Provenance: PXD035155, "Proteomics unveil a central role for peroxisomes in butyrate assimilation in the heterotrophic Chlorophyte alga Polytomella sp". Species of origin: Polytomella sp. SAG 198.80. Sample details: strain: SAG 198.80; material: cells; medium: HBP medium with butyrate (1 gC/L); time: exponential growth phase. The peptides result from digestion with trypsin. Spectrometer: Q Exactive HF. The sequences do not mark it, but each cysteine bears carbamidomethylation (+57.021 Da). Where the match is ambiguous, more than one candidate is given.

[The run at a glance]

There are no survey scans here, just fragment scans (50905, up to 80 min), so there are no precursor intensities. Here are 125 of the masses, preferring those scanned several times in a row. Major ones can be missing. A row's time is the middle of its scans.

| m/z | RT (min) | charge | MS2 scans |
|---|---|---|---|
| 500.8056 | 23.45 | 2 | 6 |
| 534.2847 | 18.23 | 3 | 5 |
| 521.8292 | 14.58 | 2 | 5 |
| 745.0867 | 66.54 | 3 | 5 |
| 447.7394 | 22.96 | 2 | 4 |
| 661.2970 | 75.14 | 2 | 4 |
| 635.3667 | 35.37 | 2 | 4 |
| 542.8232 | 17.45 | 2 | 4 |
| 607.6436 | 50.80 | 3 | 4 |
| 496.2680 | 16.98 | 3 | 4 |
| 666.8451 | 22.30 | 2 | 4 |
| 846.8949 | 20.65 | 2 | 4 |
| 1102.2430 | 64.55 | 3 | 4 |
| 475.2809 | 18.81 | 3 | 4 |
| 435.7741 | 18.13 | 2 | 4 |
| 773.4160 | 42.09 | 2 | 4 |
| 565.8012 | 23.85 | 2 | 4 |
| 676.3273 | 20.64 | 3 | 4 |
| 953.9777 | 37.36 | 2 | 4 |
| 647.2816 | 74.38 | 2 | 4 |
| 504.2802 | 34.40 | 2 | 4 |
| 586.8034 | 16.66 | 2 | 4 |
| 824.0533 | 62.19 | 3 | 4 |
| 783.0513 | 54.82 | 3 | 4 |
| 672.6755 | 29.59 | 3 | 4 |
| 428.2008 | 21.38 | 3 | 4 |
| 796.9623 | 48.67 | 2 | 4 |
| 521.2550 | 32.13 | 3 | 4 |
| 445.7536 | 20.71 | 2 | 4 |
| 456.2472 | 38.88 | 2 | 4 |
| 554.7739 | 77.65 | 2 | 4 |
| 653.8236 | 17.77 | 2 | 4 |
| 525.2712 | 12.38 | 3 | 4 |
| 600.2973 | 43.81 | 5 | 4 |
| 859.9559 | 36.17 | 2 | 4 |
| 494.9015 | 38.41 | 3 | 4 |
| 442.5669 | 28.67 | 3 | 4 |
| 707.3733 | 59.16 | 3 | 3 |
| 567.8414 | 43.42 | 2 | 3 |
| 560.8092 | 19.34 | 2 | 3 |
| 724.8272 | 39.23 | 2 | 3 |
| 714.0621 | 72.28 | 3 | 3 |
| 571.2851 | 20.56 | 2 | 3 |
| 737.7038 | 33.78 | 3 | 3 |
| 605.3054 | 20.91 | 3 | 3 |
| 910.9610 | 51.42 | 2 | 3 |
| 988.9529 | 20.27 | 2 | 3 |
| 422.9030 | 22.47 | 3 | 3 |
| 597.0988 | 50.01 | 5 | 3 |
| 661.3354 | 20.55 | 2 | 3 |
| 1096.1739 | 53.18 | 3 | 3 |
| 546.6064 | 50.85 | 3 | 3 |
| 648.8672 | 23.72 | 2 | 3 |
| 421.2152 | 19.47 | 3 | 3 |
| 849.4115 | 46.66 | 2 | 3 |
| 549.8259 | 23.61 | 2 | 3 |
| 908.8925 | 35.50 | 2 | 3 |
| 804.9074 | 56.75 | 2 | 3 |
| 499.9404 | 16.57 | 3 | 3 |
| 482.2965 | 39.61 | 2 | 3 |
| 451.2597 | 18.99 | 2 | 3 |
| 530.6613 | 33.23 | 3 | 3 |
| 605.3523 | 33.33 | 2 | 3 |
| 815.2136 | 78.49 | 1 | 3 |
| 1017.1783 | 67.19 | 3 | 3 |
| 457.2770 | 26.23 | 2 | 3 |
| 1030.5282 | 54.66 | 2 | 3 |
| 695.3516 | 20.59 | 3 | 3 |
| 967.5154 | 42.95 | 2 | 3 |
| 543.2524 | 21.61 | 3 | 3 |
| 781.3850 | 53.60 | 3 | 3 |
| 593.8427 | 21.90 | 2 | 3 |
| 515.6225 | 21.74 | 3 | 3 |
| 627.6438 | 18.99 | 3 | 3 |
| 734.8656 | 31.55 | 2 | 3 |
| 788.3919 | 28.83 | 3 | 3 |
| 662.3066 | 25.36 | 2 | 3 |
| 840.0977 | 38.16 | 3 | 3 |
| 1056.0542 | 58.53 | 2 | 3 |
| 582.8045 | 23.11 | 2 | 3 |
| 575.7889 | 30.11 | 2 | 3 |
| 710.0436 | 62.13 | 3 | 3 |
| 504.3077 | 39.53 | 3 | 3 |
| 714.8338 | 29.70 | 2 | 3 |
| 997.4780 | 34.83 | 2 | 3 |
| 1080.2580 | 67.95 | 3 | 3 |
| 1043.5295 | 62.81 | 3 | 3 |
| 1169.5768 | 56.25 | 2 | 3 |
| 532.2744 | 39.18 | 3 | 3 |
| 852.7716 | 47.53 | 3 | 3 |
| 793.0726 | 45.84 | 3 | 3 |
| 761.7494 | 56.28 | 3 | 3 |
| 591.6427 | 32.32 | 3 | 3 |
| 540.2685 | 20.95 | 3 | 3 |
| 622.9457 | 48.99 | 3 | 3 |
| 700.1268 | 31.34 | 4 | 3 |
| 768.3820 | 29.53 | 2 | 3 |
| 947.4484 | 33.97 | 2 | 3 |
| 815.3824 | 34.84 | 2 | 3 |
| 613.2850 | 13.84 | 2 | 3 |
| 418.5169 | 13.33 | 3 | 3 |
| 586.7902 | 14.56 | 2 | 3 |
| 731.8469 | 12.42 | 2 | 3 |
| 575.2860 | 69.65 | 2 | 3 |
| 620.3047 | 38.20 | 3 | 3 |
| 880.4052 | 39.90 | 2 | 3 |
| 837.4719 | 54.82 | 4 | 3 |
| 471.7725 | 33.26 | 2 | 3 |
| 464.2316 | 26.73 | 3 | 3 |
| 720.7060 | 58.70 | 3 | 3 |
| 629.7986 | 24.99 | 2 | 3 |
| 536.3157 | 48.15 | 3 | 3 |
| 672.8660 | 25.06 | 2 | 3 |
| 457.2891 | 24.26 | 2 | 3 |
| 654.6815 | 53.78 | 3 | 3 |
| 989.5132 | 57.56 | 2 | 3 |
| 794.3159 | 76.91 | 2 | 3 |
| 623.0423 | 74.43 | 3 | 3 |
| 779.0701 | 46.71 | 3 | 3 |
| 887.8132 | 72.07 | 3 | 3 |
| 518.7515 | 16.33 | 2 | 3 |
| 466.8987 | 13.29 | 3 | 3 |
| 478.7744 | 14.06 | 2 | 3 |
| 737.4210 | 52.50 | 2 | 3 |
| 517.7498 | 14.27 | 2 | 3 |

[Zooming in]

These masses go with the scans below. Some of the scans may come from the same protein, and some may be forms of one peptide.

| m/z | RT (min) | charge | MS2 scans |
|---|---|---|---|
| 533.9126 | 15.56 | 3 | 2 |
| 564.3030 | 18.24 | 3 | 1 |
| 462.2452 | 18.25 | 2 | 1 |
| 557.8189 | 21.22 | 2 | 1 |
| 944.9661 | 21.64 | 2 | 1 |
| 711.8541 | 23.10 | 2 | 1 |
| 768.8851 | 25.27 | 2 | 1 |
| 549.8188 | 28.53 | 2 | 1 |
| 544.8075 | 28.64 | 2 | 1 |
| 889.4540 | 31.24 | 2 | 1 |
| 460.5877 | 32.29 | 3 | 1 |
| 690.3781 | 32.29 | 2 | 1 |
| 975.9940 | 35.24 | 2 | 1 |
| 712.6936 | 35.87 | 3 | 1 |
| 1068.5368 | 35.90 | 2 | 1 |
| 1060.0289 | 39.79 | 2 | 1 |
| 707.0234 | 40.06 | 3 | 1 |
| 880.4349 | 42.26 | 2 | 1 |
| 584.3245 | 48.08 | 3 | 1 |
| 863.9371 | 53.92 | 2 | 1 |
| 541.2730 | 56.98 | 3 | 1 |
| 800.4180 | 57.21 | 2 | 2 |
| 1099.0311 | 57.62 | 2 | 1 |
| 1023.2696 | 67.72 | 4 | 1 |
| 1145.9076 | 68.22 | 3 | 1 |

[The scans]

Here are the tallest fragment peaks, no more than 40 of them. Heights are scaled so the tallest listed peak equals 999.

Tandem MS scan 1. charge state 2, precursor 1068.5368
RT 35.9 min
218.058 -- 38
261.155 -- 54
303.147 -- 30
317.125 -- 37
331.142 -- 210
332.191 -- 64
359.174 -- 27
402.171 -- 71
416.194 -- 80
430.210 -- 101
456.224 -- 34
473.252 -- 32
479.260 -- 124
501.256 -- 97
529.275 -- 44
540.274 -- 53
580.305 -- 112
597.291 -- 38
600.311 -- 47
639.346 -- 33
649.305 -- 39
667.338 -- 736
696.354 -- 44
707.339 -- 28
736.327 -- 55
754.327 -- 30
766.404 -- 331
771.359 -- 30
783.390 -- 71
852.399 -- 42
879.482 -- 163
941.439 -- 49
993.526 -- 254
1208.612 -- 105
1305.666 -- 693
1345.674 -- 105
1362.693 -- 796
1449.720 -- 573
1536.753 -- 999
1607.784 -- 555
Peak labels: y15 = 1536.753, y13 = 1362.693, y6 = 667.338, y12 = 1305.666, y14 = 1449.720, y16 = 1607.784, y7 = 766.404, y9 = 993.526, internal CGL = 331.142, y8 = 879.482, y4 = 479.260, y5 = 580.305, y11 = 1208.612, y13-NH3 = 1345.674, internal VCGL = 430.210, b4 = 416.194, y3 = 332.191, y2 = 261.155, internal PSQNL = 540.274, b6 = 600.311, b5 = 529.275, internal CG = 218.058, internal VCG = 317.125, internal PSQNLV = 639.346, b3 = 359.174
Possible sequences:
#1 VVCGLASSGPSQNLVSTFANK | 99%

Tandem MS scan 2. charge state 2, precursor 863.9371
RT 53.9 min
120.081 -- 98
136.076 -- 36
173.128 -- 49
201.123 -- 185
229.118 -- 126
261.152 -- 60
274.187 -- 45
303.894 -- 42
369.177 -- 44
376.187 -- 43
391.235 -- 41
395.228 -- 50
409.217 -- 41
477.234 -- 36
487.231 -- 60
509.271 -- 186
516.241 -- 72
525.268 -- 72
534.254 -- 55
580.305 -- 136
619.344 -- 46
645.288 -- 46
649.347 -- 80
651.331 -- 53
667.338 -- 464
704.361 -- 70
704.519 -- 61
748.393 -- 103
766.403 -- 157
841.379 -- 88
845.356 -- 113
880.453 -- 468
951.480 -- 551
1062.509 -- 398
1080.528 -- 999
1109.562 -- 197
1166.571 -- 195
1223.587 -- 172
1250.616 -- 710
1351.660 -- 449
Peak labels: y10 = 1080.528, y12 = 1250.616, y9 = 951.480, y8 = 880.453, y6 = 667.338, y13 = 1351.660, y10-H2O = 1062.509, y4 = 509.271, a2 = 201.123, y7 = 766.403, y5 = 580.305, b2 = 229.118, y7-H2O = 748.393, immonium F = 120.081, b5-H2O = 516.241, b5 = 534.254, y3 = 395.228, b3 = 376.187, b4 = 477.234
Possible sequences:
#1 DLFTGIEANVSANFTK | 99%

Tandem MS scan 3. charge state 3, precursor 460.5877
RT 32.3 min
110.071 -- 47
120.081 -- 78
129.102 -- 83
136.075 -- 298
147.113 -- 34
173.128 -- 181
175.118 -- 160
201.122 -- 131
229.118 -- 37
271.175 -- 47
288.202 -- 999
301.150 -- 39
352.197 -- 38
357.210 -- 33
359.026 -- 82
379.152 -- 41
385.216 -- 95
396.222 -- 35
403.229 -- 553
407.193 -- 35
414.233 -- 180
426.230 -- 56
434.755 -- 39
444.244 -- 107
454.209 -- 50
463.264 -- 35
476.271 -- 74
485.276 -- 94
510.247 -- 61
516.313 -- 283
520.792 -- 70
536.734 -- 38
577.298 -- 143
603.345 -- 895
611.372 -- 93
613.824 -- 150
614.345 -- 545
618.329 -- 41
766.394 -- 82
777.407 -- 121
Peak labels: y2 = 288.202, y5 = 603.345, y3 = 403.229, b6 = 614.345, immonium Y = 136.075, y4 = 516.313, a2 = 173.128, internal KDLG = 414.233, y1 = 175.118, b2 = 201.122, b7 = 777.407, b4 = 444.244, y3-H2O = 385.216, b4-H2O = 426.230, y2-NH3 = 271.175, internal DL = 229.118, internal LKD = 357.210
Possible sequences:
#1 SLKDLGYSLDIR | 99%

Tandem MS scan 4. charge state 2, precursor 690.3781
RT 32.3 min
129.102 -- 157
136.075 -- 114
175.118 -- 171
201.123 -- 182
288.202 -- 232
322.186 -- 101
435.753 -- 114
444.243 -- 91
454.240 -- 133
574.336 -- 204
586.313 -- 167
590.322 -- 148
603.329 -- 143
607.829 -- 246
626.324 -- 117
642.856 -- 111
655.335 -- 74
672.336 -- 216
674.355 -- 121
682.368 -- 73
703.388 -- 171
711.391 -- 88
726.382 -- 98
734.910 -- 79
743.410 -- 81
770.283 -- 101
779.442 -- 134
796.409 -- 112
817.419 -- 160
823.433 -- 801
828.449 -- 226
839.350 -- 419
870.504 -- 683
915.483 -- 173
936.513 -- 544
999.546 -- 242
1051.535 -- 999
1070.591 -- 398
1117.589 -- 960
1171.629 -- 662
The same neutral mass as scan 3, at another charge and at about the same time. Shared peaks include that scan's b2, b4, y1 and y2.
Peak labels: y9 = 1051.535, y7 = 823.433, y8 = 936.513, y2 = 288.202, b2 = 201.123, y1 = 175.118, y5-NH3 = 586.313, y10^2 = 590.322, b11^2 = 603.329, immonium Y = 136.075, b4 = 444.243
Possible sequences:
#1 SLKDLGYSLDIR | 99%

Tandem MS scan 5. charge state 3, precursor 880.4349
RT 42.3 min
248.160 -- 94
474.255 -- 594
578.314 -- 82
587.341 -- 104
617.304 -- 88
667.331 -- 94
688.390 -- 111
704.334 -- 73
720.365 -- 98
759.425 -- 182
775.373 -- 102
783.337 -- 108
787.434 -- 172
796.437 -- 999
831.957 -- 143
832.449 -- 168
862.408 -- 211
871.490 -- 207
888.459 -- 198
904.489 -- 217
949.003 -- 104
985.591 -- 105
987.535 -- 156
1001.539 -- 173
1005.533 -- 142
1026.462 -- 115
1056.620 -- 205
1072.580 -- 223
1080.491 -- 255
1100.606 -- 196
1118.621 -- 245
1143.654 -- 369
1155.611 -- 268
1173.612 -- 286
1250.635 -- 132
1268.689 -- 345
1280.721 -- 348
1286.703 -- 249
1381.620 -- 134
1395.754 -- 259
Peak labels: y12 = 1250.635, b8 = 1026.462, b6 = 783.337, y2 = 248.160, y12-NH3^2 = 617.304
Possible sequences:
#1 RANYYDKDLFTGIEANVSANFTK isolated at M+2 | 60%
#2 anything else | 40%

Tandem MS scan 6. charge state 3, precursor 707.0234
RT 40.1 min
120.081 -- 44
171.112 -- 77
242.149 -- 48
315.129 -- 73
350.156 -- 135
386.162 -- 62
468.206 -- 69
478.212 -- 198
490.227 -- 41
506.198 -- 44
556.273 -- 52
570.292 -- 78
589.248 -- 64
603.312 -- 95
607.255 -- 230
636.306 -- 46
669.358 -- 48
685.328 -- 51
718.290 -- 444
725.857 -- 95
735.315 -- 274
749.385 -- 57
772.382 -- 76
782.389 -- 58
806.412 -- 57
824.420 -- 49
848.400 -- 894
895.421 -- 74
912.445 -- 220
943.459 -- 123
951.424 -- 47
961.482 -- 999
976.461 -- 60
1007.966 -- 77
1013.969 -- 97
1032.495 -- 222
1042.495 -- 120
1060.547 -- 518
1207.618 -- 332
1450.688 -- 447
Peak labels: y9 = 961.482, y8 = 848.400, y10 = 1060.547, y14 = 1450.688, y7-NH3 = 718.290, y11 = 1207.618, y7 = 735.315, y6 = 607.255, b10 = 912.445, y5 = 478.212, y3 = 350.156, y9-H2O = 943.459, b11-NH3 = 1042.495, y14^2 = 725.857, b2 = 171.112, b10-NH3 = 895.421, internal AEN = 315.129, b5-NH3 = 468.206, y6-H2O = 589.248, y15^2 = 782.389, b6 = 556.273, b3 = 242.149, b7 = 669.358, immonium F = 120.081
Possible sequences:
#1 VAAENALGGEFVLIQEGAHGH | 99%

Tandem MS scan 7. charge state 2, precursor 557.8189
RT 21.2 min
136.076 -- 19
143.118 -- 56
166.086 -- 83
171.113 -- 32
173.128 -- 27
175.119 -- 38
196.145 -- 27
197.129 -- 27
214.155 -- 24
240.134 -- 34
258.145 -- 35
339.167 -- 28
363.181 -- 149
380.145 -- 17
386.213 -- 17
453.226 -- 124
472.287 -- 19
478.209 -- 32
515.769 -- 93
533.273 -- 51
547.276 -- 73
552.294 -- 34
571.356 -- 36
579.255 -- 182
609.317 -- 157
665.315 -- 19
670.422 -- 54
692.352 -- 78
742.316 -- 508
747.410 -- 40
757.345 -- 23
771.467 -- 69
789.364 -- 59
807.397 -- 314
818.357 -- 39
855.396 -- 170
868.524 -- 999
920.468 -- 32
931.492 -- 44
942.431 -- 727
Peak labels: y8 = 868.524, y7 = 771.467, y6 = 670.422, y1 = 175.119, y5 = 571.356, y4 = 472.287
Possible sequences:
#1 VM(ox)PTVVSIPR | 99%

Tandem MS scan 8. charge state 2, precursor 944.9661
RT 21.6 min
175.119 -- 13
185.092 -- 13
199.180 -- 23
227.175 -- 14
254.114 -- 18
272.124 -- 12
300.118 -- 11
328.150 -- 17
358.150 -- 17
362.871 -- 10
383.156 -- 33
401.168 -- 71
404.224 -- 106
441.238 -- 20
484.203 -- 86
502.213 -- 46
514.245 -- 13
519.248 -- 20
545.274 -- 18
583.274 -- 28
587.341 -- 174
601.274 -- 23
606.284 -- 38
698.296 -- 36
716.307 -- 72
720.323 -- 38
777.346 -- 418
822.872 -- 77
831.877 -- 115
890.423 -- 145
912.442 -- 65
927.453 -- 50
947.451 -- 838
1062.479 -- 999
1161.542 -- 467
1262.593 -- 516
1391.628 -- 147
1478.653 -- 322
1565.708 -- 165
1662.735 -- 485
Peak labels: y11 = 1062.479, y10 = 947.451, y13 = 1262.593, y17 = 1662.735, y12 = 1161.542, y8 = 777.346, y15 = 1478.653, y16 = 1565.708, y14 = 1391.628, y9 = 890.423, y17^2 = 831.877, y4 = 404.224, y17-H2O^2 = 822.872, internal PSSE = 401.168, internal PSSET = 502.213, y6 = 606.284, y7 = 720.323, a2 = 199.180, y5 = 519.248, internal PSS-H2O = 254.114, b2 = 227.175, internal PS = 185.092, y1 = 175.119, internal PSS = 272.124
Possible sequences:
#1 ILPSSETVDGLGNSDAASR | 99%

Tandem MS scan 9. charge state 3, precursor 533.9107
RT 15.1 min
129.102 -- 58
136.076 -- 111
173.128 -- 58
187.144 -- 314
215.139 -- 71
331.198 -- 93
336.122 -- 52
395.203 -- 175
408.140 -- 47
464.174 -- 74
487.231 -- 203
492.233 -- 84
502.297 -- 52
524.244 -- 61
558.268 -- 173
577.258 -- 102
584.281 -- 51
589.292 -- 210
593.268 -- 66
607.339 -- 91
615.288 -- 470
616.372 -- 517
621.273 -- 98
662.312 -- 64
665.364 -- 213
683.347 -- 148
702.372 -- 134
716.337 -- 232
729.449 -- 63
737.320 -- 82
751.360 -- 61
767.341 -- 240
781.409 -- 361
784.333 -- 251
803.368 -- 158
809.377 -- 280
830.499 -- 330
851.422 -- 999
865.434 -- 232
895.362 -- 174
Peak labels: y5 = 615.288, y6 = 716.337, y3 = 395.203, y4 = 558.268, y7 = 803.368, immonium Y = 136.076, b6-H2O = 593.268, b5 = 524.244
Possible sequences:
#1 VSEHASWSTGYYGR | 90%

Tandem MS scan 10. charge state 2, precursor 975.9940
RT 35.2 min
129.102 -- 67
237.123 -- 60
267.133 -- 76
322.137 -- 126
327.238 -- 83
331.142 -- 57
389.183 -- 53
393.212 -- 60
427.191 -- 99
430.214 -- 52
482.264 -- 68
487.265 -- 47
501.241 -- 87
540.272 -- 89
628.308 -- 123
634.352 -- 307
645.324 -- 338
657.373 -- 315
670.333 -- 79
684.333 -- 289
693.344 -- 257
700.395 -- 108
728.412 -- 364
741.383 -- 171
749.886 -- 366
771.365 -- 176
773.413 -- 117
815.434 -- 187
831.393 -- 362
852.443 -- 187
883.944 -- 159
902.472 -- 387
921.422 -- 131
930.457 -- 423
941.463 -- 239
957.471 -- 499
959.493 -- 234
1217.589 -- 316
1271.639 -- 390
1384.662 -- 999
Peak labels: b13 = 1271.639, b9 = 902.472, b15^2 = 749.886, b7 = 728.412, b6 = 657.373, b14-H2O^2 = 684.333, b14^2 = 693.344, b10 = 959.493, b8 = 815.434, internal PSQN = 427.191, internal PSQNL = 540.272, b3 = 327.238, y2 = 267.133, internal CGL = 331.142, internal VCGL = 430.214, b4 = 487.265
Possible sequences:
#1 KVVCGLASSGPSQNLVSTF | 99%

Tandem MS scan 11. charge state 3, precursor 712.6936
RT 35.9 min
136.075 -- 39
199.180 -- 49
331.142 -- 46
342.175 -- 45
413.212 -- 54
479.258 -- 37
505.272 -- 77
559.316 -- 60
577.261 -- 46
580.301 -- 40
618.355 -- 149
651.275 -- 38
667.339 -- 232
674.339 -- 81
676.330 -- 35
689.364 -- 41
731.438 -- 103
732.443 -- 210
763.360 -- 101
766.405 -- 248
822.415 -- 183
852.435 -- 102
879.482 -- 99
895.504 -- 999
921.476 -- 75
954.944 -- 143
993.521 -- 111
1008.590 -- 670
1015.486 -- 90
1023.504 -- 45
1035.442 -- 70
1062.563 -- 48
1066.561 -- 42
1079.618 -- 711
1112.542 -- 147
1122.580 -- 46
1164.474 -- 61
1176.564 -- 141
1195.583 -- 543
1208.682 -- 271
The same neutral mass as scan 1, at another charge and at about the same time. Recurring here: that scan's y4, y5, y6, y7, y8 and y9.
Peak labels: y7 = 766.405, y6 = 667.339, y9 = 993.521, y17-NH3^2 = 852.435, y8 = 879.482, b11 = 1015.486, y5 = 580.301, y4 = 479.258
Possible sequences:
#1 VVCGLASSGPSQNLVSTFANK | 90%

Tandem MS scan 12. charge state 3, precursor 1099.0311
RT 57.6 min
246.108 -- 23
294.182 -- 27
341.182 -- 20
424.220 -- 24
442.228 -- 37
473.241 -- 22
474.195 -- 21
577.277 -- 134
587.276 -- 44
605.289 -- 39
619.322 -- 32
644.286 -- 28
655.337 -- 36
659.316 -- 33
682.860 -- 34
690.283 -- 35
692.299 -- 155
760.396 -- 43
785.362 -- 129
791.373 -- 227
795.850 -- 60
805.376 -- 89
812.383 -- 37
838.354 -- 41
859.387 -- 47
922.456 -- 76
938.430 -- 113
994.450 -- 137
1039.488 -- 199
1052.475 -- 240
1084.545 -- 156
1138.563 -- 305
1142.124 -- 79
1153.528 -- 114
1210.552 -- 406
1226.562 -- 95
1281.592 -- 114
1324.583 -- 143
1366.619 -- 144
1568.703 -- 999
Peak labels: nothing assigned
Possible sequences: not identified

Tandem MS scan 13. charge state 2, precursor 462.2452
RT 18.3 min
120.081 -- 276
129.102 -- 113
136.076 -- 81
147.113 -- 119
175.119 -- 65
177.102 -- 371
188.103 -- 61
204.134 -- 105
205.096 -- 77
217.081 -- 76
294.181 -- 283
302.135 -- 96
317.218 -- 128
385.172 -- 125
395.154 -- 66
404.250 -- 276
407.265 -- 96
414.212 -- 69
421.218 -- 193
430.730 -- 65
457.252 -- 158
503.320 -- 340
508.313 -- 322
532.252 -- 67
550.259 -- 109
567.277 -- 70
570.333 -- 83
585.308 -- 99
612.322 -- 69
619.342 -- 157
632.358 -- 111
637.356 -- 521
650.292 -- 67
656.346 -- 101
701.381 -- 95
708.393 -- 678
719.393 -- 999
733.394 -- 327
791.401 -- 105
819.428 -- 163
Peak labels: y7 = 719.393, a2 = 177.102, y5 = 503.320, y4 = 404.250, immonium F = 120.081, y3 = 317.218, y1 = 147.113, y1-H2O = 129.102, y6 = 632.358, y2 = 204.134, y7-H2O = 701.381, b2 = 205.096
Possible sequences:
#1 GFSEVSLGK | 99%

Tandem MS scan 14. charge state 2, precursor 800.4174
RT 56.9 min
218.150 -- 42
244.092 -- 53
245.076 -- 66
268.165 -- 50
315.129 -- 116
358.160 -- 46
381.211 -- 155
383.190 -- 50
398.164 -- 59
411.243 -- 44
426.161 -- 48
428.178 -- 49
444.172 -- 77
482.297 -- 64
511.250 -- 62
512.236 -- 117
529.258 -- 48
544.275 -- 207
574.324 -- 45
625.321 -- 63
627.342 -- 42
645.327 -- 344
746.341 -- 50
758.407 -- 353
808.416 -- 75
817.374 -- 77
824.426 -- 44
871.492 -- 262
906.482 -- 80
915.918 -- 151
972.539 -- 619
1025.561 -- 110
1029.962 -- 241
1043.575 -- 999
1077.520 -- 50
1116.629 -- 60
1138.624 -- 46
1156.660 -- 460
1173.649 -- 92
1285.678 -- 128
Peak labels: y9 = 1043.575, y8 = 972.539, y10 = 1156.660, y6 = 758.407, y5 = 645.327, y7 = 871.492, y4 = 544.275, y3 = 381.211, b4 = 315.129, y9-H2O = 1025.561, b5 = 444.172, internal DE = 245.076, internal GAD = 244.092, internal TYY = 428.178, b5-H2O = 426.161, internal DEL = 358.160, y2 = 218.150
Possible sequences:
#1 AGADELATLLTYYAK | 99%

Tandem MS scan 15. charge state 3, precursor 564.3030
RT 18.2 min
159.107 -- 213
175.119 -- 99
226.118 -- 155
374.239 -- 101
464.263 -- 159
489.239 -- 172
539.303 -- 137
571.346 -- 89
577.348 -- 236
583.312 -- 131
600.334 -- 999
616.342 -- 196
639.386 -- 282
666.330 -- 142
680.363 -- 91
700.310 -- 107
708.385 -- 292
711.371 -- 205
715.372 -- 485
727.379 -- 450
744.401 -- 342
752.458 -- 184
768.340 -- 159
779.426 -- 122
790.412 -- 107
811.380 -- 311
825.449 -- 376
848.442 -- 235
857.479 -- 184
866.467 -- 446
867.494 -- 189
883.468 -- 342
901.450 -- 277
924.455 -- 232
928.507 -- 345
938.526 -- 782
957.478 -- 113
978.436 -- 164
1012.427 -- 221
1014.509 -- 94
Peak labels: y7 = 811.380, y8 = 924.455, y4 = 489.239, y1 = 175.119
Possible sequences:
#1 IAAGVGANLIGQHAQDR | 90%

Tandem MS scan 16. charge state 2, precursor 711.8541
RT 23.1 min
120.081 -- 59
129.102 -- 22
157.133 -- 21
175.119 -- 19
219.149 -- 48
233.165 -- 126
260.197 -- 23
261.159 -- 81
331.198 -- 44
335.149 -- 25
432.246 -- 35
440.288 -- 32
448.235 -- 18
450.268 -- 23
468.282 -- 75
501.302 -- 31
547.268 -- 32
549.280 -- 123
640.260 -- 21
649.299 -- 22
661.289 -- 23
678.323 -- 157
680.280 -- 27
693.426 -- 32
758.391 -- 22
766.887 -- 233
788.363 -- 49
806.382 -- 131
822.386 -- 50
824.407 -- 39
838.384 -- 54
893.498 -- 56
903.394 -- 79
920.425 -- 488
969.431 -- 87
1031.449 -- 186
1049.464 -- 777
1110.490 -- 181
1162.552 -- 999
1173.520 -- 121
Peak labels: y9 = 1162.552, y8 = 1049.464, y7 = 920.425, y8-H2O = 1031.449, y5 = 678.323, y6 = 806.382, a2 = 233.165, y4 = 549.280, b2 = 261.159, y7-NH3 = 903.394, immonium F = 120.081, y6-H2O = 788.363, y2 = 335.149, y1 = 175.119, y3 = 448.235
Possible sequences:
#1 FIIENQETICR | 99%

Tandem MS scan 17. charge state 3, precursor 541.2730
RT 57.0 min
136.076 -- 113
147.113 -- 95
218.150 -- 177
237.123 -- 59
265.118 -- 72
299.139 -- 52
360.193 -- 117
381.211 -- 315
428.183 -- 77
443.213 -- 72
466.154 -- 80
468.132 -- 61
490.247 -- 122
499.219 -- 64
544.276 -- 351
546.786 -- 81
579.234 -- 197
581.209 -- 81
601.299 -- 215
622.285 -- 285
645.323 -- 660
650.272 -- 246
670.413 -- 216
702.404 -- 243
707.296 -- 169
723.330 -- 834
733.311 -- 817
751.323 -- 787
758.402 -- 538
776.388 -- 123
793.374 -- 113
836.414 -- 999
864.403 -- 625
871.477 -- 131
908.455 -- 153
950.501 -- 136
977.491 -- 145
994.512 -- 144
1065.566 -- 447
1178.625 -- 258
Relative to scan 14, this peptide measures about 21.98 Da heavier. Recurring here: that scan's y2, y3, y4, y5 and y6. Shifted by that mass: that scan's b5 to 466.154.
Peak labels: a9 = 836.414, a8 = 723.330, b8-H2O = 733.311, b8 = 751.323, y5 = 645.323, b9 = 864.403, y6 = 758.402, y4 = 544.276, y3 = 381.211, b7 = 650.272, b6 = 579.234, y2 = 218.150, b10 = 977.491, immonium Y = 136.076, y1 = 147.113, b5 = 466.154, internal TYY = 428.183, internal TY = 265.118, internal TYYA = 499.219, internal TY-CO = 237.123
Possible sequences:
#1 AGADELATLLTYYAK plus a sodium ion in place of a proton (+21.982 Da), site not determined | 90%

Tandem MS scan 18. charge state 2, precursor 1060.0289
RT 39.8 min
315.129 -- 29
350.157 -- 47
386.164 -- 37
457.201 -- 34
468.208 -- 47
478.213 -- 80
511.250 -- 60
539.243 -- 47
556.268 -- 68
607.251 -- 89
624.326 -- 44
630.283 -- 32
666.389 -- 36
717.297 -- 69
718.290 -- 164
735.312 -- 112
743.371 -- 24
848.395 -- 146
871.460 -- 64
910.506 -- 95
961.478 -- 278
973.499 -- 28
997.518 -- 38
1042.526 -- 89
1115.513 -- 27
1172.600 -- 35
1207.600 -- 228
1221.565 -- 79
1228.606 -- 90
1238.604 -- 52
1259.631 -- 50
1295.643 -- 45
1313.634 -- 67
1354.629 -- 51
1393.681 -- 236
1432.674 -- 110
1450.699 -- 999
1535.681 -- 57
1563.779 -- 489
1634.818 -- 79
Same neutral mass as scan 6, in a different charge state and at about the same time. Shared peaks include scan 6's b6, y3, y5, y6, y7, y8, y9 and y14.
Peak labels: y14 = 1450.699, y15 = 1563.779, y9 = 961.478, y13 = 1393.681, y7-NH3 = 718.290, y8 = 848.395, y7 = 735.312, y14-H2O = 1432.674, y6 = 607.251, y10-H2O = 1042.526, y5 = 478.213, y16 = 1634.818, y7-H2O = 717.297, b6 = 556.268, b5-NH3 = 468.208, y3 = 350.157, b6-NH3 = 539.243, internal AAEN = 386.164, internal AEN = 315.129
Possible sequences:
#1 VAAENALGGEFVLIQEGAHGH | 99%

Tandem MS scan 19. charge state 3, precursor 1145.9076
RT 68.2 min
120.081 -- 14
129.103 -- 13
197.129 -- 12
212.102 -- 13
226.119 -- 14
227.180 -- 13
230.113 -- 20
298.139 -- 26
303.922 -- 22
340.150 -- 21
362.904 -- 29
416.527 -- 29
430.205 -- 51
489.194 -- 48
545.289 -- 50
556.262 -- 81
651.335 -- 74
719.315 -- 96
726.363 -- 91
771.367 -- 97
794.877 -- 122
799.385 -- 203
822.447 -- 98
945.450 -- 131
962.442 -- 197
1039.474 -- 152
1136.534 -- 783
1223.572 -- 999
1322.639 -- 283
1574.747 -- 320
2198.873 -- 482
Peak labels: y11 = 1223.572, y10 = 1136.534, y12 = 1322.639, b7 = 799.385, b8 = 962.442, y9 = 1039.474, internal PESIE = 556.262, b4-H2O = 430.205, internal PAE = 298.139, internal QT = 230.113, immonium F = 120.081, y1-H2O = 129.103, internal QT-H2O = 212.102
Possible sequences:
#1 AFQTFGFYPESIEAVIGAALVSPAEYSAEELK isolated at M+1 | 60%
#2 anything else | 40%

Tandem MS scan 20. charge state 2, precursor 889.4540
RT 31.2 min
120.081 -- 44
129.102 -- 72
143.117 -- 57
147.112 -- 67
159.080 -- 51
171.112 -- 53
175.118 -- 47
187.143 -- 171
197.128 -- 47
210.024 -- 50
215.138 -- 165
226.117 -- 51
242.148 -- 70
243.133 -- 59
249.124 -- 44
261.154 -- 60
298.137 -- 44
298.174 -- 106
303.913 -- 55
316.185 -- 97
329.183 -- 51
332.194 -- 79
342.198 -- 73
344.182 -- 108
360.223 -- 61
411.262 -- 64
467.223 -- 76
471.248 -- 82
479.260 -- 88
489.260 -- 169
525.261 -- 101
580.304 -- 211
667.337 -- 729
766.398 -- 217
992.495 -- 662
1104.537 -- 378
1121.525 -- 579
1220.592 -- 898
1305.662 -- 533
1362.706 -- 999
Compared with scan 11, this peptide measures about 358.17 Da lighter. Shared peaks include scan 11's y4, y5, y6 and y7.
Peak labels: y13 = 1362.706, y6 = 667.337, y12 = 1305.662, y7 = 766.398, y5 = 580.304, y4 = 479.260, y3 = 332.194, y1-H2O = 129.102, b3 = 242.148, y1 = 147.112, y2 = 261.154, a2 = 143.117, b2 = 171.112, b4 = 329.183, immonium F = 120.081, internal TF = 249.124
Possible sequences:
#1 GLASSGPSQNLVSTFANK | 99%

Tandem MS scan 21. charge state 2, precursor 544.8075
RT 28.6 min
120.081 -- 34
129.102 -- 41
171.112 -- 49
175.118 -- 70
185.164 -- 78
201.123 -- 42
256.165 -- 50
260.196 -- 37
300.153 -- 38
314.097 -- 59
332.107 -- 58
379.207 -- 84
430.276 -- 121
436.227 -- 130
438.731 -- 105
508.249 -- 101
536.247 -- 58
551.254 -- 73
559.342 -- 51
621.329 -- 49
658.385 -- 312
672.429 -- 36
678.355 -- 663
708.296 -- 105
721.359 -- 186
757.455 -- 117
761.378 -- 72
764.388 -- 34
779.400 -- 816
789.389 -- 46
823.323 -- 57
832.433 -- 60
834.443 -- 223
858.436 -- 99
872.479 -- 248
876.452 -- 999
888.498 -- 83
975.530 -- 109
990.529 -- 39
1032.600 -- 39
Peak labels: y9 = 975.530, y8 = 888.498, y5 = 559.342, b2 = 201.123, y1-H2O = 129.102, y2 = 260.196, y6 = 672.429
Possible sequences:
#1 LSSELGIELK | 70%
#2 anything else | 30%
Likely co-fragmented peptide: DTDVIDAIAR (2+, m/z 544.78): y1 = 175.118, b3 = 332.107, y4 = 430.276, y6 = 658.385, y7 = 757.455, y8 = 872.479

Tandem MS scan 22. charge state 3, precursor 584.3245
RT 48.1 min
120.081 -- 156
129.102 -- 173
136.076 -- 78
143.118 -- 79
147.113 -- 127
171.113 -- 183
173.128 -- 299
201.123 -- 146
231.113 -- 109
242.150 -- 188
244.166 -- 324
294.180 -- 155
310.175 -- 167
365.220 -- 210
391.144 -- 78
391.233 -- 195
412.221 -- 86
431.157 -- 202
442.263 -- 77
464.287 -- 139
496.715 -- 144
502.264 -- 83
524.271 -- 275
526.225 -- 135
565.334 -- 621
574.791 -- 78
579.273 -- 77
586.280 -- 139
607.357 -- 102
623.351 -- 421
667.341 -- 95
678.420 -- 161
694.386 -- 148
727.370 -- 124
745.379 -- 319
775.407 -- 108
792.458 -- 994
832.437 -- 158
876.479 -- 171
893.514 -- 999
Peak labels: y8 = 893.514, y7 = 792.458, y5 = 565.334, b8 = 745.379, internal LS-CO = 173.128, y3 = 365.220, b3 = 242.150, b2 = 171.113, y1-H2O = 129.102, y8-NH3 = 876.479, y6 = 678.420, immonium F = 120.081, y2 = 294.180, internal LS = 201.123, y4 = 464.287, y1 = 147.113, b8-H2O = 727.370, a2 = 143.118, internal STSD = 391.144, b5 = 442.263
Possible sequences:
#1 VAALSTSDITNLTVAFK | 99%

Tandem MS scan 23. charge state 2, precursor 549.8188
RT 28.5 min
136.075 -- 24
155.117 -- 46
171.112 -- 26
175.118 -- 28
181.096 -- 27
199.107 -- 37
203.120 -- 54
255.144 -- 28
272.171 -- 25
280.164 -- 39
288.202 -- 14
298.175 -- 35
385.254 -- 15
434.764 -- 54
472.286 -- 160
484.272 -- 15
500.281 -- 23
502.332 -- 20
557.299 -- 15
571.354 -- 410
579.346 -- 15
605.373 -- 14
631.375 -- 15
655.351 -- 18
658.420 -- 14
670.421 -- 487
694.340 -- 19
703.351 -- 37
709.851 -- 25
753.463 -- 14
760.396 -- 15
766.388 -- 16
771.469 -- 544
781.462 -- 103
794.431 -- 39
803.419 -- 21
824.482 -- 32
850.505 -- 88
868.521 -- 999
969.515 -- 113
Relative to scan 7, this peptide measures about 16.00 Da lighter. Shared peaks include that scan's y1, y4, y5, y6, y7 and y8.
Peak labels: y8 = 868.521, y7 = 771.469, y6 = 670.421, y5 = 571.354, y4 = 472.286, y8-H2O = 850.505, a2 = 203.120, y8^2 = 434.764, internal PTV-H2O = 280.164, internal PT = 199.107, internal PTV = 298.175, y1 = 175.118, y2-NH3 = 255.144, internal PT-H2O = 181.096, internal PT-CO = 171.112, y2 = 272.171, y9^2 = 500.281, internal PTVVS = 484.272, y3 = 385.254, y7-H2O = 753.463
Possible sequences:
#1 VMPTVVSIPR | 99%

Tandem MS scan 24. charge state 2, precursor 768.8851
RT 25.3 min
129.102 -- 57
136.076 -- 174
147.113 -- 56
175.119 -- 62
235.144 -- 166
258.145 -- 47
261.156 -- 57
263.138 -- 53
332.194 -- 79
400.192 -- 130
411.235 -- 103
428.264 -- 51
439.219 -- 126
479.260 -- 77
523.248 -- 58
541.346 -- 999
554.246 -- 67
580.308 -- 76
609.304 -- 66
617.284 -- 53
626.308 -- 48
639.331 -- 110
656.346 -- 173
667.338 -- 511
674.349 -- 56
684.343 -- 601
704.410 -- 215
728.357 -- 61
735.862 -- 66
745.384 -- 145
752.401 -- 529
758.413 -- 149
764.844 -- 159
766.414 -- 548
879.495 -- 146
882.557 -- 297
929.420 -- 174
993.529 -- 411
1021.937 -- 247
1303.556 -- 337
Relative to scan 20, this peptide measures about 241.14 Da lighter. The peaks in common include scan 20's y1, y2, y3, y4, y5, y6 and y7.
Peak labels: y7 = 766.414, y6 = 667.338, y9 = 993.529, y8 = 879.495, y3 = 332.194, y4 = 479.260, y5 = 580.308, y1-H2O = 129.102, y2 = 261.156, y1 = 147.113
Possible sequences:
#1 SSGPSQNLVSTFANK | 99%

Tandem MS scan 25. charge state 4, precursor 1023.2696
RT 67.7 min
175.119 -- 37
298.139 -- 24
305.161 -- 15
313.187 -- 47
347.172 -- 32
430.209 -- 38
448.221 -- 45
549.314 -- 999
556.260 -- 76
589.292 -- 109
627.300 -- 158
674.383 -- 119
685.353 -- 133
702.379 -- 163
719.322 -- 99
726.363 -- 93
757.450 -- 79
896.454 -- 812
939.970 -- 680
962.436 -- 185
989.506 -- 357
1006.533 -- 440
Peak labels: y16^2 = 896.454, y17^2 = 939.970, y18^2 = 989.506, b8 = 962.436, internal PESIEA = 627.300, internal PESIE = 556.260, internal IGAA = 313.187, b4 = 448.221, b4-H2O = 430.209, b3 = 347.172, internal PAE = 298.139
Possible sequences:
#1 AFQTFGFYPESIEAVIGAALVSPAEYSAEELKEVEAVK | 60%
#2 anything else | 40%

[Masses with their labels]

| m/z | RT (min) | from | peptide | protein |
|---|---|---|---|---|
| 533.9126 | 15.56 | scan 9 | VSEHASWSTGYYGR | Aldehyde dehydrogenase domain-containing protein (A0A7S0UZ41) |
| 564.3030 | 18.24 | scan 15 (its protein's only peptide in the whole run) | IAAGVGANLIGQHAQDR | Splicing factor 3B subunit 4 (A0A7S0URL7) (rests on one peptide) |
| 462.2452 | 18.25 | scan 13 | GFSEVSLGK | Uncharacterized protein (A0A7S0UQX3) |
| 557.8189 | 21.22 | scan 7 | VM(ox)PTVVSIPR | Uncharacterized protein (A0A7S0UQX3) |
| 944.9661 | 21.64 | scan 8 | ILPSSETVDGLGNSDAASR | Dolichyl-diphosphooligosaccharide--protein glycosyltransferase 48 kDa subunit (A0A7S0YD16) |
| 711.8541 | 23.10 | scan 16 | FIIENQETICR | Aldehyde dehydrogenase domain-containing protein (A0A7S0UZ41) |
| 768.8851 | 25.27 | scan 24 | SSGPSQNLVSTFANK | Uncharacterized protein (A0A7S0UQX3) |
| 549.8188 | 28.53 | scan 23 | VMPTVVSIPR | Uncharacterized protein (A0A7S0UQX3) |
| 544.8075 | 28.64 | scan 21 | LSSELGIELK (uncertain) | Dolichyl-diphosphooligosaccharide--protein glycosyltransferase 48 kDa subunit (A0A7S0YD16), if the peptide is right |
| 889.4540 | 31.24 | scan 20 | GLASSGPSQNLVSTFANK | Uncharacterized protein (A0A7S0UQX3) |
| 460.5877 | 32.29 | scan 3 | SLKDLGYSLDIR | Dolichyl-diphosphooligosaccharide--protein glycosyltransferase 48 kDa subunit (A0A7S0YD16) |
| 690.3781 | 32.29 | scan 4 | SLKDLGYSLDIR | Dolichyl-diphosphooligosaccharide--protein glycosyltransferase 48 kDa subunit (A0A7S0YD16) |
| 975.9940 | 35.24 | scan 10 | KVVCGLASSGPSQNLVSTF | Uncharacterized protein (A0A7S0UQX3) |
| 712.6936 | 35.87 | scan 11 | VVCGLASSGPSQNLVSTFANK | Uncharacterized protein (A0A7S0UQX3) |
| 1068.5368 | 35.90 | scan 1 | VVCGLASSGPSQNLVSTFANK | Uncharacterized protein (A0A7S0UQX3) |
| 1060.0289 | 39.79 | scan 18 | VAAENALGGEFVLIQEGAHGH | Uncharacterized protein (A0A7S0UQX3) |
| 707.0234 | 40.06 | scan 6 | VAAENALGGEFVLIQEGAHGH | Uncharacterized protein (A0A7S0UQX3) |
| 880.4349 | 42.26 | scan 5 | RANYYDKDLFTGIEANVSANFTK isolated at M+2 (uncertain) | Uncharacterized protein (A0A7S0UQX3), if the peptide is right |
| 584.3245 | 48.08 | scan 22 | VAALSTSDITNLTVAFK | Uncharacterized protein (A0A7S0UQX3) |
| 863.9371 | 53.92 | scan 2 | DLFTGIEANVSANFTK | Uncharacterized protein (A0A7S0UQX3) |
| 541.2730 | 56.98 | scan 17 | AGADELATLLTYYAK plus a sodium ion in place of a proton (+21.982 Da), site not determined | Uncharacterized protein (A0A7S0UQX3) |
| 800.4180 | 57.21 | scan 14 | AGADELATLLTYYAK | Uncharacterized protein (A0A7S0UQX3) |
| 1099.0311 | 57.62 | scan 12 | unlabelled | - |
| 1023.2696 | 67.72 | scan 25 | AFQTFGFYPESIEAVIGAALVSPAEYSAEELKEVEAVK (uncertain) | Uncharacterized protein (A0A7S0UQX3), if the peptide is right |
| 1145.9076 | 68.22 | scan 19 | AFQTFGFYPESIEAVIGAALVSPAEYSAEELK isolated at M+1 (uncertain) | Uncharacterized protein (A0A7S0UQX3), if the peptide is right |

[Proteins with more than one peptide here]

- Scans 1, 2, 6, 7, 10, 11, 13, 14, 17, 18, 20, 22, 23 and 24: 10 peptides of Uncharacterized protein (PPAR00522_LOCUS3193, A0A7S0UQX3, Polytomella parva). These scans cover residues 46-55, 67-88, 132-148, 156-171, 214-228, 243-251 and 305-325 of its 325 residues. Scans 5, 19 and 25 may belong here too.
- Scans 3, 4 and 8: 2 peptides of Dolichyl-diphosphooligosaccharide--protein glycosyltransferase 48 kDa subunit (PPAR00522_LOCUS204, A0A7S0YD16, Polytomella parva). These scans cover residues 44-55 and 287-305 of its 459 residues. Scan 21 may belong here too.
- Scans 9 and 16: 2 peptides of Aldehyde dehydrogenase domain-containing protein (PPAR00522_LOCUS9116, A0A7S0UZ41, Polytomella parva). These scans cover residues 132-142 and 235-248 of its 266 residues.